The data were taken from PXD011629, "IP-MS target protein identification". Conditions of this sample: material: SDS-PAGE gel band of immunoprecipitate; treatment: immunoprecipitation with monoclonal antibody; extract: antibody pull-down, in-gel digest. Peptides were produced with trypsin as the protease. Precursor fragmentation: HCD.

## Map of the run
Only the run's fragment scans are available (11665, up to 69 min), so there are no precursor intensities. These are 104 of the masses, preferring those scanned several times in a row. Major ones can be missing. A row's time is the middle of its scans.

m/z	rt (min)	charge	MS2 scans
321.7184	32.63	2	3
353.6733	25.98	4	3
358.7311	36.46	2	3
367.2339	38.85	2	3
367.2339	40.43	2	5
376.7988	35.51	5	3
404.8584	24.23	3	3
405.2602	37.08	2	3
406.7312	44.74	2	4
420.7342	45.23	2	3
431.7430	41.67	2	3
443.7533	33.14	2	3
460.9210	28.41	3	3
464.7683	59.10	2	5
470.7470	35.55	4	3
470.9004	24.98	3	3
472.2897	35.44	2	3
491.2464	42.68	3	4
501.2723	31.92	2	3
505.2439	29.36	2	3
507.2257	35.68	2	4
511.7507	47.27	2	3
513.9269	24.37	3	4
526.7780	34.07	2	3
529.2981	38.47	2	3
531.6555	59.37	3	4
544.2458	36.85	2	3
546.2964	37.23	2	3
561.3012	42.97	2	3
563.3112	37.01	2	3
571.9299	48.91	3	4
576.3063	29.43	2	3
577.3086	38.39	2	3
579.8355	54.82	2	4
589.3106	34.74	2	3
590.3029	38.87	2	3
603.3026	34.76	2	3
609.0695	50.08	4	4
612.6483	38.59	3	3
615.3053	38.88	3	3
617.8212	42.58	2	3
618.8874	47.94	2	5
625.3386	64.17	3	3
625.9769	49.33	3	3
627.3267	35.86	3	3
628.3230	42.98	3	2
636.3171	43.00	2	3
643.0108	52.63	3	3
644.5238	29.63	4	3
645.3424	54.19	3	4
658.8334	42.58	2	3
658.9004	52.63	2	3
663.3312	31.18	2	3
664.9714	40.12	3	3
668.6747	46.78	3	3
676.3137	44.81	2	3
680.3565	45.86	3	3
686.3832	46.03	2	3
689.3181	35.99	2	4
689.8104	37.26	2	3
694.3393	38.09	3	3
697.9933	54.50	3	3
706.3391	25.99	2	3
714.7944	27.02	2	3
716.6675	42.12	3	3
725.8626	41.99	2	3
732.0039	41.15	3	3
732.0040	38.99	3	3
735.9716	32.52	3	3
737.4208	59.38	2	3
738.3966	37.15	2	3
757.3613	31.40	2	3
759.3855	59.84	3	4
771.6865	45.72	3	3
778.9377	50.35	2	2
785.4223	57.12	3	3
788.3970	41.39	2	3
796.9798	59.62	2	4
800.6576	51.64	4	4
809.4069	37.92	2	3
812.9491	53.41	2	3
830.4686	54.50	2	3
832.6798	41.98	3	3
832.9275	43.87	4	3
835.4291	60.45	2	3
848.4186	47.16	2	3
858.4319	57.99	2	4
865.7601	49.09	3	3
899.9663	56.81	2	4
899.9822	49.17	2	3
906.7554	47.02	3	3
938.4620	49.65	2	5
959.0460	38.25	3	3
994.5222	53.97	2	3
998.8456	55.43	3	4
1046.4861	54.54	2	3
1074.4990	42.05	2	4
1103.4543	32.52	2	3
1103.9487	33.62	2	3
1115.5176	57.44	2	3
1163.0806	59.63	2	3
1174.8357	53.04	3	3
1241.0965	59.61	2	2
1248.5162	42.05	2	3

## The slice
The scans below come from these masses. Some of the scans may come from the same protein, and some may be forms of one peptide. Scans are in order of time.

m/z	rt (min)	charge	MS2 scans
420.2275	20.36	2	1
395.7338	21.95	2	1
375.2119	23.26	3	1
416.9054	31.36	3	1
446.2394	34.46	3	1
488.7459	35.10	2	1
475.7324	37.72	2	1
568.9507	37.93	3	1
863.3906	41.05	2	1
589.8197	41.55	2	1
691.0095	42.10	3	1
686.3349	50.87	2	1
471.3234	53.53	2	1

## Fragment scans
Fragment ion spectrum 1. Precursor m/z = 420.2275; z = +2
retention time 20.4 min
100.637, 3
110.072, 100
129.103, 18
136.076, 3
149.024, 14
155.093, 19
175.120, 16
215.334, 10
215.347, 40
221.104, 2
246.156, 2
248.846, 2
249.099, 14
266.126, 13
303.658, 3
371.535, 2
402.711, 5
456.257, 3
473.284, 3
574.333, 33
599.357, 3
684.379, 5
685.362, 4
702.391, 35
Putative peptide: HQTNLAR [99%]
From: Splicing factor 3A subunit 2 (SF3A2, Q15428, Homo sapiens)
Peaks accounted for:
- imm(H), 110.072
- y1, 175.120
- y2, 246.156
- b2-NH3, 249.099
- b2, 266.126
- y4-NH3, 456.257
- y4, 473.284
- y5, 574.333
- y6-H2O, 684.379
- y6-NH3, 685.362
- y6, 702.391

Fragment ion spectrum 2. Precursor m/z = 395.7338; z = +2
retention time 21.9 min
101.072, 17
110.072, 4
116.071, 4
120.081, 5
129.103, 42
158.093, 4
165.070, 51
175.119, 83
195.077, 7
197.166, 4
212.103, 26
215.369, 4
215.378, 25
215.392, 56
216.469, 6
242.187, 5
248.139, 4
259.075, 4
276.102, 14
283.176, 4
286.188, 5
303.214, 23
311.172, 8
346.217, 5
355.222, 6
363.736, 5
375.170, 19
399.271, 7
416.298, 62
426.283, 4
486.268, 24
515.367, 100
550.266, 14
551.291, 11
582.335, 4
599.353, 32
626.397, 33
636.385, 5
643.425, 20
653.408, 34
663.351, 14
Putative peptide: MSGVLKR [85%]
From: Inositol hexakisphosphate and diphosphoinositol-pentakisphosphate kinase (A0A804NCK7, Zea mays)
Peaks accounted for:
- y1-NH3, 158.093
- y1, 175.119
- b3, 276.102
- y2-NH3, 286.188
- y2, 303.214
- b4, 375.170
- y3-NH3, 399.271
- y3, 416.298
- y4, 515.367

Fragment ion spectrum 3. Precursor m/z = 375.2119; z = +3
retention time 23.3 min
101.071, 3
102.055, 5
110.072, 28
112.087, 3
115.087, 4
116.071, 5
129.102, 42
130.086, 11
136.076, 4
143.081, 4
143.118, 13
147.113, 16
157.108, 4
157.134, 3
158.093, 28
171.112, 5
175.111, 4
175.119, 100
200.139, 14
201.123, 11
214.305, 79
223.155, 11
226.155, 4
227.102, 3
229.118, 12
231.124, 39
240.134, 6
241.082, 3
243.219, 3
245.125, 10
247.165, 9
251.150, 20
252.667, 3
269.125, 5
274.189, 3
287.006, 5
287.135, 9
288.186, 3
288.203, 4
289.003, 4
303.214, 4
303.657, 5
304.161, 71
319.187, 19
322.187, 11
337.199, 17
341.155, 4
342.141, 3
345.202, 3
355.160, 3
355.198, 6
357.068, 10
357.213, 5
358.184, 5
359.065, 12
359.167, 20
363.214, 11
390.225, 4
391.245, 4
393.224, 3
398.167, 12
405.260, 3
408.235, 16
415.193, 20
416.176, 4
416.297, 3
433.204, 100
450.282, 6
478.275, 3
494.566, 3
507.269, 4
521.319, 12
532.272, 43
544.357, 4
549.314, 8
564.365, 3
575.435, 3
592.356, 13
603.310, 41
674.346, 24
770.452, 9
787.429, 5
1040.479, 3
Putative peptide: AKHLAAVEER [99%]
From: SWI/SNF complex subunit SMARCC1 (SMARCC1, Q92922, Homo sapiens) (or a close relative)
Peaks accounted for:
- imm(E), 102.055
- imm(H), 110.072
- imm(R-NH3), 112.087
- int(AA-CO), 115.087
- int(AA), 143.081
- int(AV-CO), 143.118
- y1-H2O, 157.108
- y1-NH3, 158.093
- int(AV), 171.112
- y1, 175.119
- b2, 200.139
- int(VE-CO), 201.123
- int(HL-CO), 223.155
- int(VE), 229.118
- int(HL), 251.150
- y2-NH3, 287.135
- y2, 304.161
- b3-H2O, 319.187
- int(HLA), 322.187
- b3, 337.199
- int(HLAA), 393.224
- y3-H2O, 415.193
- y3-NH3, 416.176
- y3, 433.204
- b4, 450.282
- b5, 521.319
- y4, 532.272
- a6, 564.365
- b6, 592.356
- y5, 603.310
- y6, 674.346
- y7, 787.429

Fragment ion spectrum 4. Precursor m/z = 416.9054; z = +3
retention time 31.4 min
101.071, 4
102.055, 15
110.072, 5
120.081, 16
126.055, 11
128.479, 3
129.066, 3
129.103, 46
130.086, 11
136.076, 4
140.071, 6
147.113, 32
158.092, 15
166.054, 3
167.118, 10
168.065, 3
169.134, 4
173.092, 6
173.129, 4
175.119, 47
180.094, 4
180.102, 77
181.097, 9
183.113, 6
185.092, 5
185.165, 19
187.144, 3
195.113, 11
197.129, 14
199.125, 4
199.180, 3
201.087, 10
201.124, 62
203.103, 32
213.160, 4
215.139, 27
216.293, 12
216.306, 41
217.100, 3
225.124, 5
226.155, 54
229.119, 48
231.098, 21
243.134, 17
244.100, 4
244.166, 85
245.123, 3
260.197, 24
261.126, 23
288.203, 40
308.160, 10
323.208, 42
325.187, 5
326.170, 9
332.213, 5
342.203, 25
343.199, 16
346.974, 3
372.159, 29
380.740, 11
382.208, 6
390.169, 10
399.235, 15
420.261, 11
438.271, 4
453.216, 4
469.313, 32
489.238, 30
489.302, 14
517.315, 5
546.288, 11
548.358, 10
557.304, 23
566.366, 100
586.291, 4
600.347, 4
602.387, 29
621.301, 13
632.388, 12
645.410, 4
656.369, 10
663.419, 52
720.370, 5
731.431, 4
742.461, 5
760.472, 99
Putative peptide: VEIM(+15.99)PPPPKPK [99%]
From: Lipoamide acyltransferase component of branched-chain alpha-keto acid dehydrogenase complex, mitochondrial (DBT, P11182, Homo sapiens)
Peaks accounted for:
- imm(E), 102.055
- y1-H2O, 129.103
- y1-NH3, 130.086
- y1, 147.113
- a2, 201.124
- y2-H2O, 226.155
- b2, 229.119
- y2, 244.166
- int(PPK), 323.208
- y6²⁺, 332.213
- b3, 342.203
- int(EIM(+15.99)-H2O), 372.159
- y7²⁺, 380.740
- int(EIM(+15.99)), 390.169
- int(PPPK), 420.261
- y4, 469.313
- b4, 489.238
- int(PPPPK), 517.315
- y5, 566.366
- b5, 586.291
- y6, 663.419
- y7, 760.472

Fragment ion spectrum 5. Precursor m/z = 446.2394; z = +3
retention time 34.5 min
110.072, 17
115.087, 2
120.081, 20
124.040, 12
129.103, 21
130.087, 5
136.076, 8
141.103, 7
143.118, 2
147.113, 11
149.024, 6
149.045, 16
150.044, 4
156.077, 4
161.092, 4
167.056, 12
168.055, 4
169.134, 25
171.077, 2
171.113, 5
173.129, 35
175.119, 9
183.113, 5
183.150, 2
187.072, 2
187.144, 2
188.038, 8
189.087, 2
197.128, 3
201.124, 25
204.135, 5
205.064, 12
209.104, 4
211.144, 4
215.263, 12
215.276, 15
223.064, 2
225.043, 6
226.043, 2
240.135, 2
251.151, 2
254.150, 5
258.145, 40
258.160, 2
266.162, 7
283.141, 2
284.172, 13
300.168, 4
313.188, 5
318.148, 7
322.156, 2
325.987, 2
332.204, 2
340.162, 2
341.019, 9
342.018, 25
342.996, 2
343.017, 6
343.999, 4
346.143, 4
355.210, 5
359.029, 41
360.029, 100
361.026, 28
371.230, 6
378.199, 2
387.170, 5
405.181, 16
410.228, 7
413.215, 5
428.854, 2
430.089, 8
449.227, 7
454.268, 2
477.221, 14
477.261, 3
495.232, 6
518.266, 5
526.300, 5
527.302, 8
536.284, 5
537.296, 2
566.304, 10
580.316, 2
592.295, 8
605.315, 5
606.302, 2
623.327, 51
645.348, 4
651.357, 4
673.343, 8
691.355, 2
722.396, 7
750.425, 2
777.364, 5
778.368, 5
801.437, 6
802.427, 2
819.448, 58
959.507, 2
Putative peptide: ISLGM(+15.99)PVGPNAHK [98%]
From: Splicing factor 3B subunit 2 (SF3B2, Q13435, Homo sapiens)
Peaks accounted for:
- imm(H), 110.072
- y1-H2O, 129.103
- y1-NH3, 130.087
- y1, 147.113
- a2, 173.129
- b2-H2O, 183.113
- b2, 201.124
- int(SLG-H2O), 240.135
- int(PVG), 254.150
- int(SLG), 258.145
- y2-H2O, 266.162
- int(PNA), 283.141
- y2, 284.172
- int(LGM(+15.99)), 318.148
- int(GPNA), 340.162
- y3, 355.210
- b4, 371.230
- int(SLGM(+15.99)), 405.181
- y8²⁺, 410.228
- b5-CH4SO, 454.268
- b5, 518.266
- int(PVGPNA), 536.284
- y5, 566.304
- y6-NH3, 606.302
- y6, 623.327
- y7, 722.396
- y8-NH3, 802.427
- y8, 819.448
- y10-CH4SO, 959.507

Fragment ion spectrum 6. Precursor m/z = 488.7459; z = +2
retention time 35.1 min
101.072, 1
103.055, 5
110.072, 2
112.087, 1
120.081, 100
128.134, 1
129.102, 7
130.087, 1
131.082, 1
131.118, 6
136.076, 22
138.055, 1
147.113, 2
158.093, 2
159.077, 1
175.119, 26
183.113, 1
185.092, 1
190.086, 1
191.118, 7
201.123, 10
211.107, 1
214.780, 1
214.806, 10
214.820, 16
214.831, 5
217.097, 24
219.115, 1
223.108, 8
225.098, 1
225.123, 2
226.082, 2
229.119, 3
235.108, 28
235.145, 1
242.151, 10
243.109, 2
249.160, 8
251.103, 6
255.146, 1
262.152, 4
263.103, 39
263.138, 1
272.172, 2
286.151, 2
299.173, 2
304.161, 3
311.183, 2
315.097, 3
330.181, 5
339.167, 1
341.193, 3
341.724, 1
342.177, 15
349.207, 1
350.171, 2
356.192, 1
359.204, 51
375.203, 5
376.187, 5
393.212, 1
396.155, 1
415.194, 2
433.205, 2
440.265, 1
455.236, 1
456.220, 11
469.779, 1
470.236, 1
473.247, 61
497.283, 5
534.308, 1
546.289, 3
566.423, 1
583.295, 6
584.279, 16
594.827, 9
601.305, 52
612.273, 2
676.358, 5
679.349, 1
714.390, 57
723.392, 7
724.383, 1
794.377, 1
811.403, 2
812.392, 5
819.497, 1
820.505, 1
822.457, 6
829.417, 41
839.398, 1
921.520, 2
Putative peptide: FDLQNPSR [99%]
From: SWI/SNF complex subunit SMARCC1 (SMARCC1, Q92922, Homo sapiens)
Peaks accounted for:
- imm(Q), 101.072
- imm(R-NH3), 112.087
- imm(F), 120.081
- y1-NH3, 158.093
- y1, 175.119
- int(PS), 185.092
- int(DL-CO), 201.123
- int(DL), 229.119
- a2, 235.108
- int(LQ), 242.151
- int(QN), 243.109
- y2, 262.152
- b2, 263.103
- y3-H2O, 341.193
- y3-NH3, 342.177
- int(LQN), 356.192
- y3, 359.204
- b3, 376.187
- y4-H2O, 455.236
- y4-NH3, 456.220
- y4, 473.247
- y5-H2O, 583.295
- y5-NH3, 584.279
- y5, 601.305
- y6, 714.390
- y7-H2O, 811.403
- y7-NH3, 812.392
- y7, 829.417

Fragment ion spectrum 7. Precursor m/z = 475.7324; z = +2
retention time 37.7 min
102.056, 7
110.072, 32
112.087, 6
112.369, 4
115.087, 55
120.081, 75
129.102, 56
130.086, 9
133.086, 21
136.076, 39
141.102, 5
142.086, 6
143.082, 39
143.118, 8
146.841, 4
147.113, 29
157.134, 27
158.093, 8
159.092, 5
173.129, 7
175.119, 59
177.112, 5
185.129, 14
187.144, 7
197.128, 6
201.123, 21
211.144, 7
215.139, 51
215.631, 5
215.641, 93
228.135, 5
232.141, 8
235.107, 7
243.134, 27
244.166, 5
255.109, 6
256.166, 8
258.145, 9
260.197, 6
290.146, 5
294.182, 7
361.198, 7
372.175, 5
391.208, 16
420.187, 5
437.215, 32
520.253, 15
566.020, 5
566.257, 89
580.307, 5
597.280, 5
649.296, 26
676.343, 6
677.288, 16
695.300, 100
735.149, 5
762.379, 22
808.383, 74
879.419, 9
Putative peptide: AALEEFS(+27.99)R [90%]
From: SWI/SNF complex subunit SMARCC1 (SMARCC1, Q92922, Homo sapiens)
Peaks accounted for:
- imm(E), 102.056
- imm(R-NH3), 112.087
- a2, 115.087
- imm(F), 120.081
- b2, 143.082
- int(AL-CO), 157.134
- y1-NH3, 158.093
- y1, 175.119
- int(AL), 185.129
- int(LE-CO), 215.139
- int(LE), 243.134
- b3, 256.166
- y2, 290.146
- int(LEE), 372.175
- y3-NH3, 420.187
- y3, 437.215
- y4, 566.257
- y5-H2O, 677.288
- y5, 695.300
- y6, 808.383
- y7, 879.419

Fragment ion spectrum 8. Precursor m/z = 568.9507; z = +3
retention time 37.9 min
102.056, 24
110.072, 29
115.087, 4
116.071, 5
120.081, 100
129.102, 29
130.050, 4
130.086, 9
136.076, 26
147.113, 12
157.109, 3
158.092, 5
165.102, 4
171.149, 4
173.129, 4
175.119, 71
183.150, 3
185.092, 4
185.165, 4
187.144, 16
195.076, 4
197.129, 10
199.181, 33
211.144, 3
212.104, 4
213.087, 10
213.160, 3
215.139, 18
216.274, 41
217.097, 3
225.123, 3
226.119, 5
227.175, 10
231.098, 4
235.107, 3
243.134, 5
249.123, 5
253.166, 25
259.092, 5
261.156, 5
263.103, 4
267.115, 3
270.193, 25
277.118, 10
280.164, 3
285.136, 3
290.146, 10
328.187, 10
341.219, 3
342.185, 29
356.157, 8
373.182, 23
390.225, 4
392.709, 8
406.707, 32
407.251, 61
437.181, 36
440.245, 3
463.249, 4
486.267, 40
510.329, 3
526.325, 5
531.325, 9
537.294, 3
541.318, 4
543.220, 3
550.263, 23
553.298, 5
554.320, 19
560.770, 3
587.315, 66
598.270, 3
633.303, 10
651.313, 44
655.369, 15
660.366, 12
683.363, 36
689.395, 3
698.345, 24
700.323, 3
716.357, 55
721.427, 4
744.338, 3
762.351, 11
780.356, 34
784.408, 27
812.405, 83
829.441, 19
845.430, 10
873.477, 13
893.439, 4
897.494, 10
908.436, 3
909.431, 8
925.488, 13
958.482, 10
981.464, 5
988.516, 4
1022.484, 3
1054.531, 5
Putative peptide: LRHFEELETIM(+15.99)DR [99%]
From: SWI/SNF complex subunit SMARCC1 (SMARCC1, Q92922, Homo sapiens) (or a close relative)
Peaks accounted for:
- imm(E), 102.056
- imm(H), 110.072
- imm(F), 120.081
- y1-H2O, 157.109
- y1-NH3, 158.092
- y1, 175.119
- int(TI-CO), 187.144
- int(TI-H2O), 197.129
- int(ET-H2O), 213.087
- int(TI), 215.139
- int(EL-H2O), 225.123
- int(ET), 231.098
- int(EL), 243.134
- int(FE-CO), 249.123
- b2-NH3, 253.166
- int(EE), 259.092
- b2, 270.193
- int(FE), 277.118
- int(HF), 285.136
- y2, 290.146
- b5²⁺, 342.185
- y3-CH4SO, 373.182
- b3-NH3, 390.225
- b6²⁺, 406.707
- b3, 407.251
- y3, 437.181
- b7²⁺, 463.249
- y4-CH4SO, 486.267
- a4, 526.325
- b4-NH3, 537.294
- int(HFEE), 543.220
- y4, 550.263
- b4, 554.320
- y5-CH4SO, 587.315
- y5-H2O, 633.303
- y5, 651.313
- a5, 655.369
- b5, 683.363
- y6-CH4SO, 716.357
- y6-H2O, 762.351
- y6, 780.356
- a6, 784.408
- b6, 812.405
- y7-CH4SO, 829.441
- y7, 893.439
- a7, 897.494
- b7, 925.488
- y8-CH4SO, 958.482
- y8, 1022.484
- b8, 1054.531

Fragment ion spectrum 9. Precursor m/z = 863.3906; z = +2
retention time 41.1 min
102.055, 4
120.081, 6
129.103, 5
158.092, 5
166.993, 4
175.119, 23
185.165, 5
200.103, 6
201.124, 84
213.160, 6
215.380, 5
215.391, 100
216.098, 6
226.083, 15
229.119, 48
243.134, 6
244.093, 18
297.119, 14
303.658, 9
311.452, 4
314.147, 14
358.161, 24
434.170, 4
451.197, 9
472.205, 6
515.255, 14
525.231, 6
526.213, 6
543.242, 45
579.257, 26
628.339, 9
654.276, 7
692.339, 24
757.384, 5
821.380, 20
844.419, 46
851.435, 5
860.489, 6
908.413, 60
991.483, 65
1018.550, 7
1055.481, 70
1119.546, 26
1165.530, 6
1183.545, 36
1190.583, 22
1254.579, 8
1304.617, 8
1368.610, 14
Putative peptide: DLENAQFSEIQM(+15.99)ER [99%]
From: Thiol S-methyltransferase TMT1B (TMT1B, Q6UX53, Homo sapiens)
Peaks accounted for:
- imm(E), 102.055
- imm(F), 120.081
- y1-NH3, 158.092
- y1, 175.119
- int(AQ), 200.103
- a2, 201.124
- int(EN-CO), 216.098
- int(EN-H2O), 226.083
- b2, 229.119
- int(LE), 243.134
- int(EN), 244.093
- int(NAQ), 314.147
- b3, 358.161
- y3-NH3, 434.170
- y3, 451.197
- b4, 472.205
- y4-CH4SO, 515.255
- b5-H2O, 525.231
- b5-NH3, 526.213
- b5, 543.242
- y4, 579.257
- y5-CH4SO, 628.339
- b6-NH3, 654.276
- y5, 692.339
- y6-CH4SO, 757.384
- y6, 821.380
- y7-CH4SO, 844.419
- y7, 908.413
- y8-CH4SO, 991.483
- y8, 1055.481
- y9-CH4SO, 1119.546
- y9-H2O, 1165.530
- y9, 1183.545
- y10-CH4SO, 1190.583
- y10, 1254.579
- y11-CH4SO, 1304.617
- y11, 1368.610

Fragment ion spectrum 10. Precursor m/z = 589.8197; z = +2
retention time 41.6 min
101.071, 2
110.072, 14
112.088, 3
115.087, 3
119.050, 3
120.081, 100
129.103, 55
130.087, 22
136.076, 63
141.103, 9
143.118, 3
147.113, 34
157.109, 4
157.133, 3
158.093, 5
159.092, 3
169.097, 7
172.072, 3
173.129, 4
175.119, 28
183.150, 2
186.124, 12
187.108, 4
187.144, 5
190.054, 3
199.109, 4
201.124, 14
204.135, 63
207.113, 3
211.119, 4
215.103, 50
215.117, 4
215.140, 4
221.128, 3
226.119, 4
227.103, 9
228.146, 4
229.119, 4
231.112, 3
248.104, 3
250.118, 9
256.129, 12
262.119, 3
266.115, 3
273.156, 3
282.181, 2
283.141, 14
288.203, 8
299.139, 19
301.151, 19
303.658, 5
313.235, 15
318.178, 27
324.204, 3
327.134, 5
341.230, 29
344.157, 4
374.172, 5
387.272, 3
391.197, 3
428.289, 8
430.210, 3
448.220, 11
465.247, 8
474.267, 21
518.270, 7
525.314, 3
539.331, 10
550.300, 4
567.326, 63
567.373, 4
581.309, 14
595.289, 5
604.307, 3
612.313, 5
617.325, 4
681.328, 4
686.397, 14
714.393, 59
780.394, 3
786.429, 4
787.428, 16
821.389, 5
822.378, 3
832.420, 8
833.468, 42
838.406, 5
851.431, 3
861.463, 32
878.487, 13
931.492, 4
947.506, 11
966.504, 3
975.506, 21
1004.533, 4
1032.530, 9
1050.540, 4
Putative peptide: RALPEFFNGK [99%]
From: SWI/SNF complex subunit SMARCC1 (SMARCC1, Q92922, Homo sapiens) (or a close relative)
Peaks accounted for:
- imm(R-NH3), 112.088
- imm(F), 120.081
- y1-H2O, 129.103
- y1-NH3, 130.087
- y1, 147.113
- int(NG), 172.072
- y2-H2O, 186.124
- y2-NH3, 187.108
- int(PE-CO), 199.109
- y2, 204.135
- b2-NH3, 211.119
- int(PE), 227.103
- b2, 228.146
- int(FN), 262.119
- int(ALP), 282.181
- y3-NH3, 301.151
- a3, 313.235
- y3, 318.178
- b3-NH3, 324.204
- b3, 341.230
- int(PEF), 374.172
- y4-NH3, 448.220
- y4, 465.247
- a5, 539.331
- b5-NH3, 550.300
- b5, 567.326
- precursor-NH3²⁺, 581.309
- y5-NH3, 595.289
- y5, 612.313
- a6, 686.397
- b6, 714.393
- y7-NH3, 821.389
- a7, 833.468
- y7, 838.406
- b7, 861.463
- a8, 947.506
- b8, 975.506
- a9, 1004.533
- b9, 1032.530

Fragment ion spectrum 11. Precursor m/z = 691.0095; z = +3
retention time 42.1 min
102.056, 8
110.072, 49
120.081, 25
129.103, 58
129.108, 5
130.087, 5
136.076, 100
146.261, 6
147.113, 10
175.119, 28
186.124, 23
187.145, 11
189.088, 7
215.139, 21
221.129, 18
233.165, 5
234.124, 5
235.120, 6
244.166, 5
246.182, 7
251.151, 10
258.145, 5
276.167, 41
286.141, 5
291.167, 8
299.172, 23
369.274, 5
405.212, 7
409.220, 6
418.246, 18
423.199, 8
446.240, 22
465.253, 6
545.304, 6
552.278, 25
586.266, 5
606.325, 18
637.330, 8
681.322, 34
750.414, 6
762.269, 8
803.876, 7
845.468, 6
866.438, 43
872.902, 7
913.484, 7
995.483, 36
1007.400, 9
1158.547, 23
Putative peptide: LTIHGDLYYEGKEFETR [99%]
From: Splicing factor 3B subunit 2 (SF3B2, Q13435, Homo sapiens)
Peaks accounted for:
- imm(E), 102.056
- imm(H), 110.072
- imm(F), 120.081
- imm(Y), 136.076
- y1, 175.119
- int(GK), 186.124
- a2, 187.145
- b2, 215.139
- int(IH), 251.151
- int(KE), 258.145
- y2, 276.167
- int(GDL), 286.141
- y3, 405.212
- int(TIHG), 409.220
- int(IHGD), 423.199
- y4, 552.278
- b6, 637.330
- y5, 681.322
- b7, 750.414
- y13²⁺, 803.876
- y7, 866.438
- b8, 913.484
- y8, 995.483
- y9, 1158.547

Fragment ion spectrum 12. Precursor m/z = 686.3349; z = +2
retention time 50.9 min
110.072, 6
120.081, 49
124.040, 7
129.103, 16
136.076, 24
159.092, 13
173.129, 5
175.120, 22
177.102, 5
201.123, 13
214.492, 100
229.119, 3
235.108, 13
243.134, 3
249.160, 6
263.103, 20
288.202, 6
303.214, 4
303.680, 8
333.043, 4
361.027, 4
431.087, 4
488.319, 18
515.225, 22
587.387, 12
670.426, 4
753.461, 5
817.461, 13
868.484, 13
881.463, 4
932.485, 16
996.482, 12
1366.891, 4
Putative peptide: FDIDM(+15.99)M(+15.99)VSLLR [99%]
From: Mitochondrial assembly of ribosomal large subunit protein 1 (MALSU1, Q96EH3, Homo sapiens)
Peaks accounted for:
- imm(F), 120.081
- y1, 175.120
- a2, 235.108
- b2, 263.103
- y2, 288.202
- y4, 488.319
- y5, 587.387
- y6-CH4SO, 670.426
- y7-CH4SO, 817.461
- y7, 881.463
- y8-CH4SO, 932.485
- y8, 996.482

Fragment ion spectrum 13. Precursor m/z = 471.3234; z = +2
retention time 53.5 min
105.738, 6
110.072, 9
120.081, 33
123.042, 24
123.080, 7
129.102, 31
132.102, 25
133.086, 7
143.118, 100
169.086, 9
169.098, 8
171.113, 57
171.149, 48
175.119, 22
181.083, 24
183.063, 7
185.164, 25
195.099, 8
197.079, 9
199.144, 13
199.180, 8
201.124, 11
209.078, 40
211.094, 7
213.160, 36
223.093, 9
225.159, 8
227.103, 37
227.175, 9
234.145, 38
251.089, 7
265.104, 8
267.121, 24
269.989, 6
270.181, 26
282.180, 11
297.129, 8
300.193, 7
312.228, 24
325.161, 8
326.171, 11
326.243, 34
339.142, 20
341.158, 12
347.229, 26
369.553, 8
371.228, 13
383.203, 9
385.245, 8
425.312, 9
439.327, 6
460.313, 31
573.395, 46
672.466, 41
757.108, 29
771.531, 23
Putative peptide: GLVVLLISK [99%]
From: All trans-polyprenyl-diphosphate synthase PDSS2 (PDSS2, Q86YH6, Homo sapiens)
Peaks accounted for:
- y1-H2O, 129.102
- a2, 143.118
- b2, 171.113
- y2, 234.145
- b3, 270.181
- int(LVV), 312.228
- int(VLL), 326.243
- y3, 347.229
- int(LVVL), 425.312
- int(VLLI), 439.327
- y4, 460.313
- y5, 573.395
- y6, 672.466
- y7, 771.531

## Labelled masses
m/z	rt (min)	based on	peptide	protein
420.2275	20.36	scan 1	HQTNLAR	SF3A2
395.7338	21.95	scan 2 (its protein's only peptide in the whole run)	MSGVLKR	Inositol hexakisphosphate and diphosphoinositol-pentakisphosphate kinase (A0A804NCK7) (rests on one peptide)
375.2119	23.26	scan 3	AKHLAAVEER	SMARCC1 (or a close relative)
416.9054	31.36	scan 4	VEIM(+15.99)PPPPKPK	DBT
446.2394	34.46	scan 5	ISLGM(+15.99)PVGPNAHK	SF3B2
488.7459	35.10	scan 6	FDLQNPSR	SMARCC1
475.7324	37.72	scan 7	AALEEFS(+27.99)R	SMARCC1
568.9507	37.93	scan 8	LRHFEELETIM(+15.99)DR	SMARCC1 (or a close relative)
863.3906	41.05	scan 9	DLENAQFSEIQM(+15.99)ER	TMT1B
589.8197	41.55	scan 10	RALPEFFNGK	SMARCC1 (or a close relative)
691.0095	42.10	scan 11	LTIHGDLYYEGKEFETR	SF3B2
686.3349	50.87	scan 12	FDIDM(+15.99)M(+15.99)VSLLR	MALSU1
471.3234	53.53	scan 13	GLVVLLISK	PDSS2

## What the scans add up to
- Scans 3, 6, 7, 8 and 10: 5 peptides of SWI/SNF complex subunit SMARCC1 (SMARCC1, Q92922, Homo sapiens). These scans cover residues 137-144, 469-478, 717-724, 881-890 and 911-923 of its 1105 residues. 3 of the peptides could also come from a close relative.
- Scans 5 and 11: 2 peptides of Splicing factor 3B subunit 2 (SF3B2, Q13435, Homo sapiens). These scans cover residues 584-600 and 615-627 of its 895 residues.